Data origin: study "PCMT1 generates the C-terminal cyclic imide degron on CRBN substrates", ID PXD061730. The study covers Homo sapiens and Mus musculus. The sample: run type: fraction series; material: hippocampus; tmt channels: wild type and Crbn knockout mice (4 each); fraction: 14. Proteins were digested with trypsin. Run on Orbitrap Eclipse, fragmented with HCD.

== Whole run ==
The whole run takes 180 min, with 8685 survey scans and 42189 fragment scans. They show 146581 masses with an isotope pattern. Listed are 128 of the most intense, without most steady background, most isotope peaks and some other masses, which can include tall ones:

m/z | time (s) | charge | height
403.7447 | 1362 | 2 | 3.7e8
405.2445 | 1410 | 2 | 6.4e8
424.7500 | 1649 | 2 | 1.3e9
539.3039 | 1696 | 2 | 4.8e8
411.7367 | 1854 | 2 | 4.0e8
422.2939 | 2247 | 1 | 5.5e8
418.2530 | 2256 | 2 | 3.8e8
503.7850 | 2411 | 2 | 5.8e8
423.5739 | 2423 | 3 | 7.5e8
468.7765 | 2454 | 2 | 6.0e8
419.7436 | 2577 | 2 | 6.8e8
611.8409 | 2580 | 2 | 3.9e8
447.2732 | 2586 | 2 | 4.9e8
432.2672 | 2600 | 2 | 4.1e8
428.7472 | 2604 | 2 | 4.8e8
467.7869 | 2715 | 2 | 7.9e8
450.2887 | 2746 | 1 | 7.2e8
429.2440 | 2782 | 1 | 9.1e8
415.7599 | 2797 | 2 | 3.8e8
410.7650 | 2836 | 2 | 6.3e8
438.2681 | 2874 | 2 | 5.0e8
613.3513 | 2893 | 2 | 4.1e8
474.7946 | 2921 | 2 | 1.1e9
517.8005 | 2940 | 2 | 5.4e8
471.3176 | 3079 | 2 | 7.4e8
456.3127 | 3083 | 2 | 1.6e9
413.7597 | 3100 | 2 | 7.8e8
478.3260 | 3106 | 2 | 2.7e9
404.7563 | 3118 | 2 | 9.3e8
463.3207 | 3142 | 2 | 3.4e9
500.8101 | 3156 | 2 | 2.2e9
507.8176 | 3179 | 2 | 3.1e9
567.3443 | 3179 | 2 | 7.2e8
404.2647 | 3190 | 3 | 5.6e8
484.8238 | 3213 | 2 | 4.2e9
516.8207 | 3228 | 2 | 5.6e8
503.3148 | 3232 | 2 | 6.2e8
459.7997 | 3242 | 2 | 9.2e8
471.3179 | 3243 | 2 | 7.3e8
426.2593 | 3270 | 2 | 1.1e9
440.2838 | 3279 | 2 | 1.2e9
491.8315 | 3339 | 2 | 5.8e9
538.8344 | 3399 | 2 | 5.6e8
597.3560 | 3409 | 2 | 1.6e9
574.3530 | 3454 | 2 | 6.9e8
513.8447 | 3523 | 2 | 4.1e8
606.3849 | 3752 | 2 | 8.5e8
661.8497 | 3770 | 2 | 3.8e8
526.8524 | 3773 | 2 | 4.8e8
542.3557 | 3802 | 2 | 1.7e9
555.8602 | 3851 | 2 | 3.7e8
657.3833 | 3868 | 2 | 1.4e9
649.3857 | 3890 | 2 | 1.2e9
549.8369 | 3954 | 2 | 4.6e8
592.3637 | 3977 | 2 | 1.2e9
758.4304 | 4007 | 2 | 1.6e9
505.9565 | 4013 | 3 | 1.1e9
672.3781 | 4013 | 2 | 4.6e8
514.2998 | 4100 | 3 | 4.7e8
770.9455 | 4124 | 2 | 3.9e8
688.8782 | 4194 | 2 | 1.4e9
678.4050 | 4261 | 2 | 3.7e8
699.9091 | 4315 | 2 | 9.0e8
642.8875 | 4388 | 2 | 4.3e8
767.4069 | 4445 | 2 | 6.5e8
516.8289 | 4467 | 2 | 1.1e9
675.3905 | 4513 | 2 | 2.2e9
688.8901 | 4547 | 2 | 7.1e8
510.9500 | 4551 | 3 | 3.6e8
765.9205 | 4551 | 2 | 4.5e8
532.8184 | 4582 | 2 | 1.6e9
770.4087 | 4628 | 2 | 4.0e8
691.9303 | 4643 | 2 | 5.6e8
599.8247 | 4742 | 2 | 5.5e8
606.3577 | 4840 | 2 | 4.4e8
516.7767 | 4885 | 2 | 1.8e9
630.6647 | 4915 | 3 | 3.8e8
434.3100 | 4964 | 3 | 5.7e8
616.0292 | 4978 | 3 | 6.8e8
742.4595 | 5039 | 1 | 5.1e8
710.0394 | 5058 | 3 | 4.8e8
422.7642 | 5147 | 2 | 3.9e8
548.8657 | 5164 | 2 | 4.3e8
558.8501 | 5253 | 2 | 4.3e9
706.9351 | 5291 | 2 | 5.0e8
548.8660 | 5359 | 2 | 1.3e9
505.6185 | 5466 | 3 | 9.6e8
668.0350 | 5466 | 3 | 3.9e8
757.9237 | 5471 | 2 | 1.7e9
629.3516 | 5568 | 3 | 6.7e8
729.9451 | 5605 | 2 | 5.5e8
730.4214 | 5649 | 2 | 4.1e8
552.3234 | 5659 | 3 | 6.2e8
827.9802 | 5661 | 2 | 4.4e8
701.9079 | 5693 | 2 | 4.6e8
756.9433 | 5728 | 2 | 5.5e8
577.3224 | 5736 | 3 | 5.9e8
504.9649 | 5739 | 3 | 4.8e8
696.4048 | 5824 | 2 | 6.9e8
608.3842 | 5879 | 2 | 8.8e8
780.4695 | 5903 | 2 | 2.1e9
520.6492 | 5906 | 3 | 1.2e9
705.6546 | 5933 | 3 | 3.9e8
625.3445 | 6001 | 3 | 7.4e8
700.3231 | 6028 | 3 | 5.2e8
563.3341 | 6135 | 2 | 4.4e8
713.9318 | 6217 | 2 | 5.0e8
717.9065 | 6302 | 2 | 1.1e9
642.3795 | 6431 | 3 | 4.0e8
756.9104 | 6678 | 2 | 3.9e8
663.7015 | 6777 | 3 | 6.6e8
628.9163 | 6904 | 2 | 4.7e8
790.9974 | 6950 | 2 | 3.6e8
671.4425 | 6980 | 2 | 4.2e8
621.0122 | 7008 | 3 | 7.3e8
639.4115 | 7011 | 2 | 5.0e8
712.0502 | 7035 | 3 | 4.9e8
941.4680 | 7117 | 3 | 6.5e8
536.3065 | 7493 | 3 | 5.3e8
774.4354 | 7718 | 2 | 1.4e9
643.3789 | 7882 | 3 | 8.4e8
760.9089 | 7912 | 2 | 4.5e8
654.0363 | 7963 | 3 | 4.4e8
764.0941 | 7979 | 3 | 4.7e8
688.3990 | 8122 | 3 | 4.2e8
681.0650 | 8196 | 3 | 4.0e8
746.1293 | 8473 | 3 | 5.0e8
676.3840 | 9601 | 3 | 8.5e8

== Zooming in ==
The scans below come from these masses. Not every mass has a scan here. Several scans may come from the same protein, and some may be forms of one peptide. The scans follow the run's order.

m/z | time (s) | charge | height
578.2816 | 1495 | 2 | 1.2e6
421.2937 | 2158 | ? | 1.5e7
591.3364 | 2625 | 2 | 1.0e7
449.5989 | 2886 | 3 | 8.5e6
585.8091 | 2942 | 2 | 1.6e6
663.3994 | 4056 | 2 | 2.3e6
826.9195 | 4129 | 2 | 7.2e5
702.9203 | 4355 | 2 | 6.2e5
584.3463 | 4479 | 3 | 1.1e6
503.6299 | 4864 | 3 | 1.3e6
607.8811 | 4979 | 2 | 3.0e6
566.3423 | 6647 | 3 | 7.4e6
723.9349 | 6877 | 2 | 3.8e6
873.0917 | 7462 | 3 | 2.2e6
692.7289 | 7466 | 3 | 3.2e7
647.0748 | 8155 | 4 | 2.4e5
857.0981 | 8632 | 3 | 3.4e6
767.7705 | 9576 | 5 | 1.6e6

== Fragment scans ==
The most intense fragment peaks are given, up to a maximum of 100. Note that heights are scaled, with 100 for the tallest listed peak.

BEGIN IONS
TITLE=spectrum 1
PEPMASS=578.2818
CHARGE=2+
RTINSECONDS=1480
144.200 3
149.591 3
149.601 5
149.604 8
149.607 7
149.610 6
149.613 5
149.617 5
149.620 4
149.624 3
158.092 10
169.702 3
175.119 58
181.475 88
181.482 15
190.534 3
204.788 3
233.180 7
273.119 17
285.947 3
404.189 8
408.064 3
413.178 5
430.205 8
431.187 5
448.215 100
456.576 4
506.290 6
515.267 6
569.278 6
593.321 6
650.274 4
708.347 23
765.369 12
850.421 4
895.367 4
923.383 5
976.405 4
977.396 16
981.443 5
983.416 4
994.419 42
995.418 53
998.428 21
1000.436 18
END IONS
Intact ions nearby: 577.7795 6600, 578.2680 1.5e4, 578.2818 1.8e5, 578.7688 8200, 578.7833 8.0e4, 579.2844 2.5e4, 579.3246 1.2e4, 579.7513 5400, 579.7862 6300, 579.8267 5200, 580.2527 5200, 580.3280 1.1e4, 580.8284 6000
Candidate: [TMTpro]-GGSSDGTDR (confidence 0.75)
Labelled peaks: y1-NH3 = 158.09, y1 = 175.12, y2-NH3 = 273.12, y4-H2O = 430.21, y4-NH3 = 431.19, y4 = 448.22, b3 = 506.29, precursor-H2O++ = 569.28, b4 = 593.32, y6 = 650.27, b5 = 708.35, b6 = 765.37, b8 = 981.44

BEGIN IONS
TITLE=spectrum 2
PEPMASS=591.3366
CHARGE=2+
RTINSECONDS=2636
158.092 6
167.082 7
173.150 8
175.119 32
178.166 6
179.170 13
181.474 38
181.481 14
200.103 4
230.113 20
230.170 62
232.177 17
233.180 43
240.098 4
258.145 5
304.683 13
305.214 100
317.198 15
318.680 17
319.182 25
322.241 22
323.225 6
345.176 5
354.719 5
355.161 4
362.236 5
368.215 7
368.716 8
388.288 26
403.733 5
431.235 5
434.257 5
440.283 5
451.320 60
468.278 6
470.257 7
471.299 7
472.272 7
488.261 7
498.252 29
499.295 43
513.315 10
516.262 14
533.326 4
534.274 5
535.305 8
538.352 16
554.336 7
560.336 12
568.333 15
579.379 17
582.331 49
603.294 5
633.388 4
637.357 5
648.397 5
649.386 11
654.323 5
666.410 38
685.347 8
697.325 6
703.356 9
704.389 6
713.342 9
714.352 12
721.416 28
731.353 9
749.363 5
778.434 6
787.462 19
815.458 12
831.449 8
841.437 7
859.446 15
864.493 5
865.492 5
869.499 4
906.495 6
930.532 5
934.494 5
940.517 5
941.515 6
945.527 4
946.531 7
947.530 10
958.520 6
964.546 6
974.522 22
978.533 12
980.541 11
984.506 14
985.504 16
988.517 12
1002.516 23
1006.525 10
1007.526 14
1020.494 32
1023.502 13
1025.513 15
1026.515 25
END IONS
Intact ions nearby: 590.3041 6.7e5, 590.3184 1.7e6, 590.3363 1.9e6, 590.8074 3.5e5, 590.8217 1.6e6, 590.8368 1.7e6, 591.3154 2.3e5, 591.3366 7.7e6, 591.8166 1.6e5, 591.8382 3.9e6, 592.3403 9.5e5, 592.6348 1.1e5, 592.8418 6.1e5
Candidate: unknown

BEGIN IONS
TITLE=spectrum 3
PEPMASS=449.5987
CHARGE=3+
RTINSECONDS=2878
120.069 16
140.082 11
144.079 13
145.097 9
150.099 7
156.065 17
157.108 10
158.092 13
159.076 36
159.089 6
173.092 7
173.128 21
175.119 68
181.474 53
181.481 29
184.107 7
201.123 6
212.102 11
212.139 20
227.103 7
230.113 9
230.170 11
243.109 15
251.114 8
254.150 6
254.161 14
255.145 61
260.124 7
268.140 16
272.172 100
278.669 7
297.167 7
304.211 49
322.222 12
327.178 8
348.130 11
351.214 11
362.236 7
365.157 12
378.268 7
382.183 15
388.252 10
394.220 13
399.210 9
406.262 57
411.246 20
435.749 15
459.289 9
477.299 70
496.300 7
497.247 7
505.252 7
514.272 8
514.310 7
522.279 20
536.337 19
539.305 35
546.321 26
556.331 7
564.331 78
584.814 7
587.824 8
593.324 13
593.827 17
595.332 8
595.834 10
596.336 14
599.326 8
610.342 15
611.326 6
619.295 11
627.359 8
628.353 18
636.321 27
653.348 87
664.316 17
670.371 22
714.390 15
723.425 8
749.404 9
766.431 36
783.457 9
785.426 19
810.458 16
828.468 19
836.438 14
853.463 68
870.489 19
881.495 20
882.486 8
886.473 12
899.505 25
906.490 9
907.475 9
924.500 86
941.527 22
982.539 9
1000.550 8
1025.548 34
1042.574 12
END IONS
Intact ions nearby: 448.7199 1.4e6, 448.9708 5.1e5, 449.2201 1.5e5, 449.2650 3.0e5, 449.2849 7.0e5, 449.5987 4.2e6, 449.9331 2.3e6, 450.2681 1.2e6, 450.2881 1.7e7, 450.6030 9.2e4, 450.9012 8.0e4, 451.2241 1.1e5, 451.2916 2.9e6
Candidate: [TMTpro]-TASLNQRPR (confidence 0.99)
Labelled peaks: y1-H2O = 157.11, y1-NH3 = 158.09, int(AS) = 159.08, int(SL-CO) = 173.13, y1 = 175.12, int(SL) = 201.12, int(NQ) = 243.11, y2-H2O = 254.16, y2-NH3 = 255.15, y2 = 272.17, y4++ = 278.67, y5-NH3++ = 327.18, a1 = 378.27, int(NQR) = 399.21, b1 = 406.26, y3-NH3 = 411.25, y7++ = 435.75, b2-H2O = 459.29, b2 = 477.30, a3 = 536.34, y4-NH3 = 539.31, b3-H2O = 546.32, y4 = 556.33, b3 = 564.33, y5-NH3 = 653.35, y5 = 670.37, y6-NH3 = 766.43, y6 = 783.46, y7-NH3 = 853.46, y7 = 870.49, y8-NH3 = 924.50, y8 = 941.53

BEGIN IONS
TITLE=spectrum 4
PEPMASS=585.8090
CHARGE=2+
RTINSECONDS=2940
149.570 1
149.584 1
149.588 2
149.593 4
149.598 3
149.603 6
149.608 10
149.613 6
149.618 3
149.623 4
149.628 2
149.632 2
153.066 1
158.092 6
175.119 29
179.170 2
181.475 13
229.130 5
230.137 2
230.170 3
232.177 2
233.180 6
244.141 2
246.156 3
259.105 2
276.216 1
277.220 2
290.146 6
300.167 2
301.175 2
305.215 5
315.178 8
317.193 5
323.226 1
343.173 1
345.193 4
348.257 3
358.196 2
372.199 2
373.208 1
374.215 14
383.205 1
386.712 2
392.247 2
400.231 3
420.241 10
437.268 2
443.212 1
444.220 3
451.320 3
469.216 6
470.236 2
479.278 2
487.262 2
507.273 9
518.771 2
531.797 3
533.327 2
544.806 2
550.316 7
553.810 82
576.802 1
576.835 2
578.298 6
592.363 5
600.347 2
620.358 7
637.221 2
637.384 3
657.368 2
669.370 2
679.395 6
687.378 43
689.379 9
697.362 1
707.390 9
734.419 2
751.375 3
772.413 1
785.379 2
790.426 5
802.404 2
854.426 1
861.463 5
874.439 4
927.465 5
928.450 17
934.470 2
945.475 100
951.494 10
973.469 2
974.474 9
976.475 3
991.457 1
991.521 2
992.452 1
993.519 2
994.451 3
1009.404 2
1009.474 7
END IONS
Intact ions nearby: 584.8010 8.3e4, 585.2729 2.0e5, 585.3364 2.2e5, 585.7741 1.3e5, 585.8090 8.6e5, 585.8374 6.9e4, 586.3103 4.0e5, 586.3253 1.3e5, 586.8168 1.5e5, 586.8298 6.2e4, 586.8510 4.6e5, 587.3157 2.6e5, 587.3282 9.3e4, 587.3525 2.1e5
Candidate: [TMTpro]-DSLSM[Oxidation]AAR (confidence 0.99)
Labelled peaks: y1-NH3 = 158.09, y1 = 175.12, y2-NH3 = 229.13, y2 = 246.16, y3-NH3 = 300.17, tag ion = 305.22, y3 = 317.19, a1 = 392.25, y4-CH4SO = 400.23, b1 = 420.24, a2 = 479.28, y5-CH4SO = 487.26, b2 = 507.27, precursor-CH4SO++ = 553.81, precursor-H2O++ = 576.80, a3 = 592.36, y6-CH4SO = 600.35, b3 = 620.36, a4 = 679.40, y7-CH4SO = 687.38, b4-H2O = 689.38, b4 = 707.39, y7 = 751.38, b5-CH4SO = 790.43, b5 = 854.43, b6-CH4SO = 861.46

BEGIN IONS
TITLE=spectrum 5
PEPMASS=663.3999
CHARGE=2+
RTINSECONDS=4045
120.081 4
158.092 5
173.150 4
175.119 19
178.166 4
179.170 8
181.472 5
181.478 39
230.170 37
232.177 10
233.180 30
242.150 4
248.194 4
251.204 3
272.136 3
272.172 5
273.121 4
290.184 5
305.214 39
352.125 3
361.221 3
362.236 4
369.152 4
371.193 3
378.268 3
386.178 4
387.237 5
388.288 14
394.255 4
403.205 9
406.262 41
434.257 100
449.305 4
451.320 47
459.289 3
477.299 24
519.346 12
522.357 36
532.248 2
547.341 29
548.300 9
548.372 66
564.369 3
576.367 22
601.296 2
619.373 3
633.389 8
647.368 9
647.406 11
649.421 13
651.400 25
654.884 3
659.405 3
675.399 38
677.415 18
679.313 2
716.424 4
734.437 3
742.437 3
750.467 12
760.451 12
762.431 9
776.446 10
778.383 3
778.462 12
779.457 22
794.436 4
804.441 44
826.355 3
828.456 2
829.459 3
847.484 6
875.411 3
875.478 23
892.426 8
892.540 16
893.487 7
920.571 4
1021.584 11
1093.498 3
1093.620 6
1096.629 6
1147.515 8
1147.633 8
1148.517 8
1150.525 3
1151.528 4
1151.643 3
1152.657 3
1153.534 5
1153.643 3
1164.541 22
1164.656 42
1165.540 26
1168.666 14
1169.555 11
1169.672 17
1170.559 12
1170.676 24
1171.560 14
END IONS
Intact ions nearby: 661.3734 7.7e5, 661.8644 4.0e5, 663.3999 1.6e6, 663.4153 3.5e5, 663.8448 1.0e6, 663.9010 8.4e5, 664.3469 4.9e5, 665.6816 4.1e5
Candidate: [TMTpro]-EGALEAK[TMTpro] (confidence 0.70)
Labelled peaks: int(GAL) = 242.15, tag ion = 305.21, int(GALE) = 371.19, a1 = 406.26, b1 = 434.26, y1 = 451.32, y2 = 522.36, y3-H2O = 633.39, a4 = 647.41, y3 = 651.40, precursor-NH3++ = 654.88, b4 = 675.40, a5 = 776.45, b5 = 804.44, a6 = 847.48, b6 = 875.48, y6 = 892.54

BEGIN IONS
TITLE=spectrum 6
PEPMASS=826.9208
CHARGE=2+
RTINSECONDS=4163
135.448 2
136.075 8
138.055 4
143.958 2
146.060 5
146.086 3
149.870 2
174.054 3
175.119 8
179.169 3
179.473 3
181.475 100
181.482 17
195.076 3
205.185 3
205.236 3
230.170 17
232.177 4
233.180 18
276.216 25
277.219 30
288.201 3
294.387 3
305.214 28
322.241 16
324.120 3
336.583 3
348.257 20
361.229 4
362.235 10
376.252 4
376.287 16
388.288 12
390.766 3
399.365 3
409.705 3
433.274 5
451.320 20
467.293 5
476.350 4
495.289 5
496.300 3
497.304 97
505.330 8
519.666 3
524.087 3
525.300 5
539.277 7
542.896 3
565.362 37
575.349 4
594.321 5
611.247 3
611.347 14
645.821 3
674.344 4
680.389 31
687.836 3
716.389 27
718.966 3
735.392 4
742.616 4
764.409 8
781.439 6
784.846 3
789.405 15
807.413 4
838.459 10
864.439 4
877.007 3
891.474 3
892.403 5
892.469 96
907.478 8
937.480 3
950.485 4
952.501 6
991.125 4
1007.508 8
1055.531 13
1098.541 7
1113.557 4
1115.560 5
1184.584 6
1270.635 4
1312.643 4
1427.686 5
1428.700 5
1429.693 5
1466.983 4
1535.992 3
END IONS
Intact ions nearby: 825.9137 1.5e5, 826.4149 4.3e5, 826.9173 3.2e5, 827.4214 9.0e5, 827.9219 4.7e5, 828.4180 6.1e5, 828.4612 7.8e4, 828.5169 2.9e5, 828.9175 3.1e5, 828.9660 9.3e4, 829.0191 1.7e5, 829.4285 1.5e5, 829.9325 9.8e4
Candidate: unknown

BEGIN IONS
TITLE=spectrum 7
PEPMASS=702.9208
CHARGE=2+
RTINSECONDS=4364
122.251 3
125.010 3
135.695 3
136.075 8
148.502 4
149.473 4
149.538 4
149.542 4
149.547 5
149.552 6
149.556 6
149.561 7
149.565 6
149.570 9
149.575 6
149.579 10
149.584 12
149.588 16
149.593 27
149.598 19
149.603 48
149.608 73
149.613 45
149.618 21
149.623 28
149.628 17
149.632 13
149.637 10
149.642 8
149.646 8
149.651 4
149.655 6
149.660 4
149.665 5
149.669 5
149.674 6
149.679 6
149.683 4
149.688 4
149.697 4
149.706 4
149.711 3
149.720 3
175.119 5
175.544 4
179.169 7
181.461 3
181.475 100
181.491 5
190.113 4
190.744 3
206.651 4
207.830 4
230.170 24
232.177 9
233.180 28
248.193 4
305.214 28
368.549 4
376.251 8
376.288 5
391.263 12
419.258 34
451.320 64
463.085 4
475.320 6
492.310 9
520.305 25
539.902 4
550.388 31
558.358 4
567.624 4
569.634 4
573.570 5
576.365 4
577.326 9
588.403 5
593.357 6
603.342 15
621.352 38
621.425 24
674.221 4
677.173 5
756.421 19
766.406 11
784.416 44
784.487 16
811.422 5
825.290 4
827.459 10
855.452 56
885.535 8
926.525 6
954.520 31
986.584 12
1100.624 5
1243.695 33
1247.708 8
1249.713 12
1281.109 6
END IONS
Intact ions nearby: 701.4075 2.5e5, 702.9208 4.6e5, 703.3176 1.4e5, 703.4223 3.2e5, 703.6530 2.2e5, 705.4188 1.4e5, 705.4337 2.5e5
Candidate: [TMTpro]-NTTYAVK[TMTpro] (confidence 0.99)
Labelled peaks: immonium Y = 136.08, tag ion = 305.21, a1 = 391.26, b1 = 419.26, y1 = 451.32, a2 = 492.31, b2 = 520.31, y2 = 550.39, a3 = 593.36, b3-H2O = 603.34, b3 = 621.35, y3 = 621.43, a4 = 756.42, b4-H2O = 766.41, b4 = 784.42, y4 = 784.49, a5 = 827.46, b5 = 855.45, y5 = 885.54, a6 = 926.53, b6 = 954.52, y6 = 986.58

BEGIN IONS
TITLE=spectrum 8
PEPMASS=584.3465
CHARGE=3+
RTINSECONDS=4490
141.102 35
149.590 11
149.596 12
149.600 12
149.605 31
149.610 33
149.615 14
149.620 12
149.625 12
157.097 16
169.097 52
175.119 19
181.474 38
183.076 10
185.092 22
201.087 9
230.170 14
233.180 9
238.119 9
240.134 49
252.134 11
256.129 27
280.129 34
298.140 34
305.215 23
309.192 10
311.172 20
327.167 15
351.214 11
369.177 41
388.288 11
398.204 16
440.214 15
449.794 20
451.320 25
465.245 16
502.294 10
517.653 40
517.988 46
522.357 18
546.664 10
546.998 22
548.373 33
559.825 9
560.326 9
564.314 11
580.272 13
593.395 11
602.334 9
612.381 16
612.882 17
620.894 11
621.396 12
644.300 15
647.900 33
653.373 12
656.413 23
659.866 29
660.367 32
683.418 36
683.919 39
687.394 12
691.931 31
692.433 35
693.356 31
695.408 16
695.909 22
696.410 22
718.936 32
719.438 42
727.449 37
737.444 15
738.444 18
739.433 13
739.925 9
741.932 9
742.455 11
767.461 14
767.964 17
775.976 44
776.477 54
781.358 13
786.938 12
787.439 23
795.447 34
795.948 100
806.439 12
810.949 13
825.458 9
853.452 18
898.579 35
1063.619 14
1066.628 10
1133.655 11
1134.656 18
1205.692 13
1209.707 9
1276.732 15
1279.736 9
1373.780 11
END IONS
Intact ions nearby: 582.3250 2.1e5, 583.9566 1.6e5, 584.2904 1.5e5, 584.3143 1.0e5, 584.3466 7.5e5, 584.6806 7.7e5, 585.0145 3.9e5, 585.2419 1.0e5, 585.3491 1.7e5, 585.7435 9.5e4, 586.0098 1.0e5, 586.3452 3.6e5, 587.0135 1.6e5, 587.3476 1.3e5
Candidate: [Acetyl]-ASPAAASVRPPRPK[TMTpro] (confidence 0.99)
Labelled peaks: b2-H2O = 183.08, b2 = 201.09, int(SPA-H2O) = 238.12, int(PAA) = 240.13, int(SPA) = 256.13, b3-H2O = 280.13, b3 = 298.14, tag ion = 305.22, int(PAAA) = 311.17, int(SPAA) = 327.17, int(RPP) = 351.21, b4 = 369.18, int(PAAAS) = 398.20, b5 = 440.21, y5++ = 449.79, y1 = 451.32, y12+++ = 517.65, y12+++ isotope = 517.99, y13+++ = 546.66, y2 = 548.37, b7-H2O = 580.27, b12++ = 602.33, y8-NH3++ = 612.38, y8-NH3++ isotope = 612.88, y8++ = 620.89, y8++ isotope = 621.40, y9-NH3++ = 647.90, y9++ = 656.41, y10-NH3++ = 683.42, y10-NH3++ isotope = 683.92, y10++ = 691.93, y10++ isotope = 692.43, y11-NH3++ = 718.94, y11-NH3++ isotope = 719.44, y11++ = 727.45, y12-NH3++ = 767.46, y12-NH3++ isotope = 767.96, y12++ = 775.98, y12++ isotope = 776.48, a9 = 825.46, b9 = 853.45, y5 = 898.58

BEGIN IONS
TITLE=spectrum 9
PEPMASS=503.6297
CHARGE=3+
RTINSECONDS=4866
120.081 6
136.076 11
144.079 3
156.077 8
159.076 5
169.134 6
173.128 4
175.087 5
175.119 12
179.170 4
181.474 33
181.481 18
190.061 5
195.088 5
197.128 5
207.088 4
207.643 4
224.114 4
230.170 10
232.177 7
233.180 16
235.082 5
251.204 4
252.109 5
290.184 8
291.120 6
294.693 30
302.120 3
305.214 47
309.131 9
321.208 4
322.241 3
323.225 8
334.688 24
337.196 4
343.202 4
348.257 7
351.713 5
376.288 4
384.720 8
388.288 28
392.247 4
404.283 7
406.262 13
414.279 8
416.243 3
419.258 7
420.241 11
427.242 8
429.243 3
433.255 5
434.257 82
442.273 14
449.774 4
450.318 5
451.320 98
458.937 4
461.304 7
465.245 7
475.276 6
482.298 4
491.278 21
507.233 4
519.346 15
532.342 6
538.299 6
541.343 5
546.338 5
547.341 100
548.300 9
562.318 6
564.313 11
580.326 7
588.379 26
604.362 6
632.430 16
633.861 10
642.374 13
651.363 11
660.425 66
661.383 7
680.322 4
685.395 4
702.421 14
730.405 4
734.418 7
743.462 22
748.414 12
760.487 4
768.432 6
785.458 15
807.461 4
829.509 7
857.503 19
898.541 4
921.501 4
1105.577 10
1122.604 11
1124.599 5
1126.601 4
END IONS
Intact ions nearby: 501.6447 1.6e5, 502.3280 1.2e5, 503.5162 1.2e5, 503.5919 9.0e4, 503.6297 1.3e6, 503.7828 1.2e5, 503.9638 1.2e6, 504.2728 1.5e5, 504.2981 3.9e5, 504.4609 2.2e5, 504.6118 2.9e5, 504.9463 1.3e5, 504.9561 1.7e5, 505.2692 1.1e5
Candidate: [TMTpro]-ELLM[Oxidation]NHK[TMTpro] (confidence 0.99)
Labelled peaks: int(NH-CO) = 224.11, int(NH) = 252.11, y2++ = 294.69, tag ion = 305.21, y3-NH3++ = 343.20, y3++ = 351.71, a1 = 406.26, b1 = 434.26, y1 = 451.32, precursor-CH4SO+++ = 482.30, a2 = 519.35, b2 = 547.34, y2 = 588.38, a3 = 632.43, b3 = 660.43, y3-NH3 = 685.40, y3 = 702.42, b4-CH4SO = 743.46, y4-CH4SO = 785.46, b4 = 807.46, b5-CH4SO = 857.50, y5-CH4SO = 898.54, b5 = 921.50

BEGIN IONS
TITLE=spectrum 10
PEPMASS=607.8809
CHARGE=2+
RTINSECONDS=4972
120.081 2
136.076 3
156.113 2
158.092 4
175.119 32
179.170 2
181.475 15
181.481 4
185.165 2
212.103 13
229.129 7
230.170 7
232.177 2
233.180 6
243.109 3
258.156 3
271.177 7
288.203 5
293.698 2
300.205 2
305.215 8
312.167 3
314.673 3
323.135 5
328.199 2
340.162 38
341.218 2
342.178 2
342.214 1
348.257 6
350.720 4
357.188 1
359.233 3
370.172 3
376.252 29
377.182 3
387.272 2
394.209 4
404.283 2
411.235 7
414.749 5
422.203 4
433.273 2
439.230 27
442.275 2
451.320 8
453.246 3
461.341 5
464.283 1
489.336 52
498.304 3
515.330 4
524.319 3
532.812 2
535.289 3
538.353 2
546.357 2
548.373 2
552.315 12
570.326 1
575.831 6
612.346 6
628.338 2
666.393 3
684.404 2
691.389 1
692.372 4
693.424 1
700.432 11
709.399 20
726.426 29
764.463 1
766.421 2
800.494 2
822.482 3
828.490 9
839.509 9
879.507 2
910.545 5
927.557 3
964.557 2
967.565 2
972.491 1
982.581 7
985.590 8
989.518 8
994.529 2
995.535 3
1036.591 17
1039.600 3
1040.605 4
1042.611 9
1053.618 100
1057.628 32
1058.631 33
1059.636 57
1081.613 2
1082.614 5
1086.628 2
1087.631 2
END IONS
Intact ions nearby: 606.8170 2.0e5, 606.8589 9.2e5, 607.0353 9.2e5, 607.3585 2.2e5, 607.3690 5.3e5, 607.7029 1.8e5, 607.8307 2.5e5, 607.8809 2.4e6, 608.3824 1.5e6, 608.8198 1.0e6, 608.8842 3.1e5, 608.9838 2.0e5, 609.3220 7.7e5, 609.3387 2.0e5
Candidate: [TMTpro]-AIPNQVIR (confidence 0.99)
Labelled peaks: y1-NH3 = 158.09, y1 = 175.12, y2-NH3 = 271.18, y2 = 288.20, tag ion = 305.22, int(PNQ) = 340.16, int(QVI) = 341.22, int(NQV) = 342.18, a1 = 348.26, b1 = 376.25, y3 = 387.27, int(PNQV) = 439.23, int(IPNQ) = 453.25, a2 = 461.34, b2 = 489.34, y4-NH3 = 498.30, y4 = 515.33, int(PNQVI) = 552.32, y5-NH3 = 612.35, b4 = 700.43, y6-NH3 = 709.40, y6 = 726.43, a5 = 800.49, y7-NH3 = 822.48, b5 = 828.49, y7 = 839.51, b6 = 927.56

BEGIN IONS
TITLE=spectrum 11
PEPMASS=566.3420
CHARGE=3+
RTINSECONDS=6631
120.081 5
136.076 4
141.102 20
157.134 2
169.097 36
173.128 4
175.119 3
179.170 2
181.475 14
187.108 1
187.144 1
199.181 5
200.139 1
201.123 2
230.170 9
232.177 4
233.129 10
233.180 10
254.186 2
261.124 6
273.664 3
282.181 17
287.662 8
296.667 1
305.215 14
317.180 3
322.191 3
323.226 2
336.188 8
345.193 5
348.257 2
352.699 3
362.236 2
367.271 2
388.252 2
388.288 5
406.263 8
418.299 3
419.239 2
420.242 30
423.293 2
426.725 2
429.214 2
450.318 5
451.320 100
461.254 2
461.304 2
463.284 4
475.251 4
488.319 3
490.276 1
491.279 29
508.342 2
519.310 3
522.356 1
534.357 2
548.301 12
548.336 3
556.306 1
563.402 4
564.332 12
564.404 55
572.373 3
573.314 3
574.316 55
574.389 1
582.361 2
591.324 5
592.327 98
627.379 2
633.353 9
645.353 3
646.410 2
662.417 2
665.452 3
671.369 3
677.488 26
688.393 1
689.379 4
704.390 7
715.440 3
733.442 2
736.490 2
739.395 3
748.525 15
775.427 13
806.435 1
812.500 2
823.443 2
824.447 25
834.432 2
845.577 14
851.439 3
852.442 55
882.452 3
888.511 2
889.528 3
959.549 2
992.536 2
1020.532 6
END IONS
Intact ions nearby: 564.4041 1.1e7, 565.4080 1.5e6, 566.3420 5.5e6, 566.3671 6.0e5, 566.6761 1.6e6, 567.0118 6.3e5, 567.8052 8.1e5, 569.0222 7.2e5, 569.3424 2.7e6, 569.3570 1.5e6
Candidate: [TMTpro]-DATPYPALIK[TMTpro] (confidence 0.99)
Labelled peaks: immonium Y = 136.08, int(PA-CO) = 141.10, int(PA) = 169.10, int(PY-CO) = 233.13, int(PY) = 261.12, int(PAL) = 282.18, tag ion = 305.22, b1 = 420.24, y5++ = 423.29, int(PYPA) = 429.21, y1 = 451.32, a2 = 463.28, b2 = 491.28, a3 = 564.33, y2 = 564.40, b3-H2O = 574.32, b3 = 592.33, b4-H2O = 671.37, y3 = 677.49, b4 = 689.38, y4 = 748.53, a5 = 824.45, b5-H2O = 834.43, y5 = 845.58, b5 = 852.44, a7 = 992.54, b7 = 1020.53

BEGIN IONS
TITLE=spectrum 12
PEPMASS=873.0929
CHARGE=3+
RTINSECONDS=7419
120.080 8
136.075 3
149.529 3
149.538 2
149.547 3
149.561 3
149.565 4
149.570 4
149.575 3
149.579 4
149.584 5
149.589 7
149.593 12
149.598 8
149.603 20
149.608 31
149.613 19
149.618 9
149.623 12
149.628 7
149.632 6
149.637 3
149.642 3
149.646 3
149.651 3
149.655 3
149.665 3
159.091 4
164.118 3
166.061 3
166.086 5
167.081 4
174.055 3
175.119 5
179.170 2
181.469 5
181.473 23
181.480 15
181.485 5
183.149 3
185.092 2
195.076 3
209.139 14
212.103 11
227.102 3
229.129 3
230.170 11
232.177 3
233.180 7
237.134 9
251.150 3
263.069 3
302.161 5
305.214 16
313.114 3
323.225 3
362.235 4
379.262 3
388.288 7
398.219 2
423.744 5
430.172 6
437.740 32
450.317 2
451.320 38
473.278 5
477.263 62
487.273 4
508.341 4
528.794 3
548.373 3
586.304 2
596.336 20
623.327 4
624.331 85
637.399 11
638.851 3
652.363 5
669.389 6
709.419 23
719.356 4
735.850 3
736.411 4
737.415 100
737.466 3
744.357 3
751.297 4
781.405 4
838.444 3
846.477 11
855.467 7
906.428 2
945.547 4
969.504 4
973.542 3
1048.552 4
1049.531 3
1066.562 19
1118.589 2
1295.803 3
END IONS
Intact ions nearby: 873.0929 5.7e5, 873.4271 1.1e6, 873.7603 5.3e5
Candidate: [TMTpro]-GDFIHVM[Oxidation]DNSDPNWW[Dioxidation]K[TMTpro] (confidence 0.70) or [TMTpro]-GDFIHVM[Oxidation]DNSDPNW[Dioxidation]WK[TMTpro] (confidence 0.20)
Labelled peaks for the first candidate: immonium F = 120.08, immonium W = 159.09, int(HV-CO) = 209.14, int(PN) = 212.10, int(HV) = 237.13, int(IH) = 251.15, int(M[Oxidation]D) = 263.07, tag ion = 305.21, b1 = 362.24, int(FIH) = 398.22, b5++ = 437.74, y1 = 451.32, b2 = 477.26, b6++ = 487.27, a3 = 596.34, b3 = 624.33, y2-NH3 = 652.36, y2 = 669.39, a4 = 709.42, b4 = 737.42, y3-NH3 = 838.44, y3 = 855.47, a6 = 945.55, y4 = 969.50, b6 = 973.54, y5-NH3 = 1049.53, y5 = 1066.56

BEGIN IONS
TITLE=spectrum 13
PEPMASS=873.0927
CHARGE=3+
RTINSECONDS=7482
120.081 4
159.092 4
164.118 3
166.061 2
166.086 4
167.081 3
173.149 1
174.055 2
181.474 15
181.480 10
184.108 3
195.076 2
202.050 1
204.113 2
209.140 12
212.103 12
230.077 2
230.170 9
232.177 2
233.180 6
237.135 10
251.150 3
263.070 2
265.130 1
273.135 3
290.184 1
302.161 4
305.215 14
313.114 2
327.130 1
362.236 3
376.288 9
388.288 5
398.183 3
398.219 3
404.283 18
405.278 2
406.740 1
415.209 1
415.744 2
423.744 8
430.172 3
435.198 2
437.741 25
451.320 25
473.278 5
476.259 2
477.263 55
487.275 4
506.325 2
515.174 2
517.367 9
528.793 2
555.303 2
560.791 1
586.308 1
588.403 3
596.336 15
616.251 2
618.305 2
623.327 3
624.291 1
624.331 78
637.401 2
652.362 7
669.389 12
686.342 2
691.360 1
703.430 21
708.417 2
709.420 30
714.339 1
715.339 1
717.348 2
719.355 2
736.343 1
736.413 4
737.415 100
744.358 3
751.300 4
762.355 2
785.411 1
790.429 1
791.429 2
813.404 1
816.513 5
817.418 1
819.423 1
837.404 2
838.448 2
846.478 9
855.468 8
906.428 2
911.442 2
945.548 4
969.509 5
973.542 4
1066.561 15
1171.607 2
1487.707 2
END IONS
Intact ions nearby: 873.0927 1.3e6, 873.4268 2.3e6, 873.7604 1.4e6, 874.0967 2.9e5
Candidate: [TMTpro]-GDFIHVM[Oxidation]DNSDPNWW[Dioxidation]K[TMTpro] (confidence 0.85)
Labelled peaks: immonium F = 120.08, immonium W = 159.09, int(PN-CO) = 184.11, int(HV-CO) = 209.14, int(PN) = 212.10, int(DN) = 230.08, int(HV) = 237.14, int(IH) = 251.15, int(M[Oxidation]D) = 263.07, tag ion = 305.22, int(DPN) = 327.13, b1 = 362.24, int(PNW) = 398.18, int(FIH) = 398.22, b5++ = 437.74, y1 = 451.32, b2 = 477.26, b6++ = 487.28, b7++ = 560.79, a3 = 596.34, int(PNWW[Dioxidation]) = 616.25, b8++ = 618.31, b3 = 624.33, y2-NH3 = 652.36, y2 = 669.39, a4 = 709.42, y14+++ = 714.34, b4 = 737.42, y3-NH3 = 838.45, y3 = 855.47, a6 = 945.55, y4 = 969.51, b6 = 973.54, y5 = 1066.56, b8-CH4SO = 1171.61, b11-CH4SO = 1487.71

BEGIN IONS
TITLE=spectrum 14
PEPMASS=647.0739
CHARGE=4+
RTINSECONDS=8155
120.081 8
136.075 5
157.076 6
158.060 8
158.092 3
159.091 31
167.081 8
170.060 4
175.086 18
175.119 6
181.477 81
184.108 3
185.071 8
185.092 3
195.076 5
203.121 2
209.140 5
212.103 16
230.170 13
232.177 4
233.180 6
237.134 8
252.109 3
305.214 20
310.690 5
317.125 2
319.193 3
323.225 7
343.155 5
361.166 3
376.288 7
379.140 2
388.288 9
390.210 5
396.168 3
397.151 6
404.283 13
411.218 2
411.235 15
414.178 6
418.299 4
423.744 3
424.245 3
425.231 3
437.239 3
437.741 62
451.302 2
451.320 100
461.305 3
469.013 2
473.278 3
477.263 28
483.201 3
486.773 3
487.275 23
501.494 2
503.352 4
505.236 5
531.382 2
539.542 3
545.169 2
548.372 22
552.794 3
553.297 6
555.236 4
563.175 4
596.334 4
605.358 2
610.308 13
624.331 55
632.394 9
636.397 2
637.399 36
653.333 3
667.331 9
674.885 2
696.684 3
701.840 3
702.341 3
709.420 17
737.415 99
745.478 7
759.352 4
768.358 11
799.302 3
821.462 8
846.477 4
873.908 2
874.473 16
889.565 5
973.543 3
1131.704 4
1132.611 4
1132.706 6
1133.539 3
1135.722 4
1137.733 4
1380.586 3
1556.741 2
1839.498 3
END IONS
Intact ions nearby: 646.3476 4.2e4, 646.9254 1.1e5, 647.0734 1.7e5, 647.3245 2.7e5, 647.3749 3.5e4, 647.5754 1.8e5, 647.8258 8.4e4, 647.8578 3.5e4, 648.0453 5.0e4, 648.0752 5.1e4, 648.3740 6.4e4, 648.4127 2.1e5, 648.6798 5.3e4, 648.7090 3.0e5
Relative to scan 13, the neutral mass is about 31.99 Da lighter. Shared peaks include scan 13's b2, b3, b4, b5++, b6, b6++ and y1. Moved by the same mass: that scan's y2 to 637.40.
Candidate: [TMTpro]-GDFIHVMDNSDPNW[Oxidation]WK[TMTpro] (confidence 0.98)
Labelled peaks: immonium F = 120.08, immonium W = 159.09, int(PN-CO) = 184.11, int(HV-CO) = 209.14, int(PN) = 212.10, int(HV) = 237.13, tag ion = 305.21, y2-NH3++ = 310.69, int(NW[Oxidation]) = 317.13, int(PNW[Oxidation]) = 414.18, b5++ = 437.74, y1 = 451.32, b2 = 477.26, int(HVMD) = 483.20, b6++ = 487.28, b7++ = 552.79, a3 = 596.33, b8++ = 610.31, b3 = 624.33, y2 = 637.40, b9++ = 667.33, b10-H2O++ = 701.84, b10-H2O++ isotope = 702.34, a4 = 709.42, b4 = 737.42, b11-H2O++ = 759.35, b11++ = 768.36, y3-H2O = 821.46, a5 = 846.48, b13++ = 873.91, b5 = 874.47, b6 = 973.54

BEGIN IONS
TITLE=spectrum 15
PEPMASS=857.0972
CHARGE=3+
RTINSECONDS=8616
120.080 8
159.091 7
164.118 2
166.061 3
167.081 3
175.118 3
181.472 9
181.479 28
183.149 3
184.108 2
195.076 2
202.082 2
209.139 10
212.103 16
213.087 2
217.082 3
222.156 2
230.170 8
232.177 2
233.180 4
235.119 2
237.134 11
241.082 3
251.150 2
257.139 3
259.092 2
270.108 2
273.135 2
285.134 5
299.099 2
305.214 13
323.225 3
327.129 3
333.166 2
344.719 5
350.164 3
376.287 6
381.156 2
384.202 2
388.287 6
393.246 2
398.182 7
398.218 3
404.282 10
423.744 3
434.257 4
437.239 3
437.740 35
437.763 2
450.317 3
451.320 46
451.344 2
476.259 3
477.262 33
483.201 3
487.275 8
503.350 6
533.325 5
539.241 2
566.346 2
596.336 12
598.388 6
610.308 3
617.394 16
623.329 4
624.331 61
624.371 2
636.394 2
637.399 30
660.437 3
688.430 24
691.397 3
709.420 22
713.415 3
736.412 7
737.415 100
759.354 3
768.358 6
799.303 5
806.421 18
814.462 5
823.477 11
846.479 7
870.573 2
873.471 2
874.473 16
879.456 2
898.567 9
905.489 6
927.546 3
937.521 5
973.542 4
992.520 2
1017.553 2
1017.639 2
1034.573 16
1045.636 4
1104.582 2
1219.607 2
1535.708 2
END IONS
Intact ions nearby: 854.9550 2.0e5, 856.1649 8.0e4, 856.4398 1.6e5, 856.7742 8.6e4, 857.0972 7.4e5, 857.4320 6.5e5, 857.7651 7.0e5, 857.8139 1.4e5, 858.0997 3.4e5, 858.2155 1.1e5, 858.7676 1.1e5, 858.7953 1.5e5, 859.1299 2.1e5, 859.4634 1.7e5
Against scan 14, the neutral mass is about 16.00 Da lighter. Shared peaks include scan 14's b5, b5++, b6, b6++, b8++, b11++, y1 and y2.
Candidate: [TMTpro]-GDFIHVMDNSDPNWWK[TMTpro] (confidence 0.99)
Labelled peaks: immonium F = 120.08, immonium W = 159.09, int(PN-CO) = 184.11, int(NS) = 202.08, int(HV-CO) = 209.14, int(PN) = 212.10, int(DP) = 213.09, int(HV) = 237.13, int(IH) = 251.15, tag ion = 305.21, int(DPN) = 327.13, int(PNW) = 398.18, int(FIH) = 398.22, b5++ = 437.74, y1 = 451.32, b2 = 477.26, int(HVMD) = 483.20, b6++ = 487.28, a3 = 596.34, b8++ = 610.31, b3 = 624.33, y2 = 637.40, a4 = 709.42, b4 = 737.42, b11-H2O++ = 759.35, b11++ = 768.36, y3 = 823.48, a5 = 846.48, b5 = 874.47, y4 = 937.52, b6 = 973.54, y5-NH3 = 1017.55, y5 = 1034.57, b7 = 1104.58, b8 = 1219.61, b11 = 1535.71
Likely co-fragmented peptide: [TMTpro]-EVSADVSEEENFLTDFK[TMTpro] (3+), giving b2 = 533.33, y2 = 598.39, b4 = 691.40, y3 = 713.42, b5 = 806.42, y4 = 814.46, b6 = 905.49, y5 = 927.55, b7 = 992.52

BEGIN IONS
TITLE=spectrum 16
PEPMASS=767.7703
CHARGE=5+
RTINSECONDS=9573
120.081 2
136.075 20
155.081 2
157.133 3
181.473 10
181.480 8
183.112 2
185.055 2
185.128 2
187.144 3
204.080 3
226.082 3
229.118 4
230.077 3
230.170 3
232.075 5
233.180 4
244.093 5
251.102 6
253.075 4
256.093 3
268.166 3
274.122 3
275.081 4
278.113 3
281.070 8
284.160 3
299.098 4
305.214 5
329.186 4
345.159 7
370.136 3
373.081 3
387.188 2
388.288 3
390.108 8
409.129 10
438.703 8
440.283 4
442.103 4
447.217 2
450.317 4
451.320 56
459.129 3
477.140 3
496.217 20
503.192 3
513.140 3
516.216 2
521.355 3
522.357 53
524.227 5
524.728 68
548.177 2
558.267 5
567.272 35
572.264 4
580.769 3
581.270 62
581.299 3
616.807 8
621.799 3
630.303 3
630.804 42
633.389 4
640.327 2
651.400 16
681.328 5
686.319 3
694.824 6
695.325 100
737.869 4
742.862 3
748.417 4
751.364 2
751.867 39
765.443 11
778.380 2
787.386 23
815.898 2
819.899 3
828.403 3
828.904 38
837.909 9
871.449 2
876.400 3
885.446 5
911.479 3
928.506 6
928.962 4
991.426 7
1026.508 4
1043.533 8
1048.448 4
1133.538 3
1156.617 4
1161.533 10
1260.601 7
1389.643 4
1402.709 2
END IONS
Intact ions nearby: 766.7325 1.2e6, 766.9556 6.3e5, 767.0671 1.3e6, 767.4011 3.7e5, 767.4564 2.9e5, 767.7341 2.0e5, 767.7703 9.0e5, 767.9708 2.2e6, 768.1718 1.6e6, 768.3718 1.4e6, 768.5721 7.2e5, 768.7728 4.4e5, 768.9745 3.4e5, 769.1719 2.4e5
Candidate: [TMTpro]-C[Carbamidomethyl]HQ[Ammonia-loss]YDGLVELATIC[Carbamidomethyl]ALC[Carbamidomethyl]NDSALDYNEAK[TMTpro] (confidence 0.70)
Labelled peaks: immonium Y = 136.08, int(LA-CO) = 157.13, int(LA) = 185.13, int(C[Carbamidomethyl]A-CO) = 204.08, int(NE-H2O) = 226.08, int(VE) = 229.12, int(ND) = 230.08, int(C[Carbamidomethyl]A) = 232.08, int(NE) = 244.09, int(IC[Carbamidomethyl]) = 274.12, int(C[Carbamidomethyl]N) = 275.08, int(YN) = 278.11, tag ion = 305.21, int(IC[Carbamidomethyl]A) = 345.16, int(DSAL) = 387.19, int(C[Carbamidomethyl]ND) = 390.11, b4++ = 438.70, y1 = 451.32, int(C[Carbamidomethyl]NDS) = 477.14, b5++ = 496.22, int(LC[Carbamidomethyl]ND) = 503.19, b6-NH3++ = 516.22, y2 = 522.36, b6++ = 524.73, b7-H2O++ = 572.26, b7++ = 581.27, b8-H2O++ = 621.80, b8++ = 630.80, y3-H2O = 633.39, y3 = 651.40, b9-H2O++ = 686.32, b9++ = 695.33, b10-H2O++ = 742.86, y4-NH3 = 748.42, b10++ = 751.87, y4 = 765.44, b11-H2O++ = 778.38, b11++ = 787.39, b12-H2O++ = 828.90, b12++ = 837.91, b4 = 876.40, b13-H2O++ = 885.45, y5-NH3 = 911.48, y5 = 928.51, b5 = 991.43, y6-NH3 = 1026.51, y6 = 1043.53, b6 = 1048.45, a7 = 1133.54, y7 = 1156.62, b7 = 1161.53, b8 = 1260.60, b9 = 1389.64

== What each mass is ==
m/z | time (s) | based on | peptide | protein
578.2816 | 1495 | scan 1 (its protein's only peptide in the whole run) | [TMTpro]-GGSSDGTDR (uncertain) | Atrx, if the peptide is right (rests on one peptide)
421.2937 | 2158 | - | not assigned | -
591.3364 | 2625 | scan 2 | not assigned | -
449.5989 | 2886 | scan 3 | [TMTpro]-TASLNQRPR | Abi1
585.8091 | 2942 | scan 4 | [TMTpro]-DSLSM[Oxidation]AAR | Pfas
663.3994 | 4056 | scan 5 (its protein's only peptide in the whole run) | [TMTpro]-EGALEAK[TMTpro] (uncertain) | Nphp3, if the peptide is right (rests on one peptide)
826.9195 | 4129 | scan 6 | not assigned | -
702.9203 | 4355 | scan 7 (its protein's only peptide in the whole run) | [TMTpro]-NTTYAVK[TMTpro] | Irak1 (rests on one peptide)
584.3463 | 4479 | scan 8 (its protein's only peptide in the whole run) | [Acetyl]-ASPAAASVRPPRPK[TMTpro] | Prkrip1 (rests on one peptide)
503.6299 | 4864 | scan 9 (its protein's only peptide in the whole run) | [TMTpro]-ELLM[Oxidation]NHK[TMTpro] | Fam107a (rests on one peptide)
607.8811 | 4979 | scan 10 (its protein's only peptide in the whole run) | [TMTpro]-AIPNQVIR | Dnm2 (or a close relative) (rests on one peptide)
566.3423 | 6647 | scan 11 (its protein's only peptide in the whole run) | [TMTpro]-DATPYPALIK[TMTpro] | Ide (rests on one peptide)
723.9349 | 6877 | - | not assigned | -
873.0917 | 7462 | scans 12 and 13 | [TMTpro]-GDFIHVM[Oxidation]DNSDPNWW[Dioxidation]K[TMTpro] | Grb2
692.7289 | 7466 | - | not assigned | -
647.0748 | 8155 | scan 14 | [TMTpro]-GDFIHVMDNSDPNW[Oxidation]WK[TMTpro] | Grb2
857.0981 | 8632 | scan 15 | [TMTpro]-GDFIHVMDNSDPNWWK[TMTpro] | Grb2
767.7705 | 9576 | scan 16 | [TMTpro]-C[Carbamidomethyl]HQ[Ammonia-loss]YDGLVELATIC[Carbamidomethyl]ALC[Carbamidomethyl]NDSALDYNEAK[TMTpro] (uncertain) | Atp2a2, if the peptide is right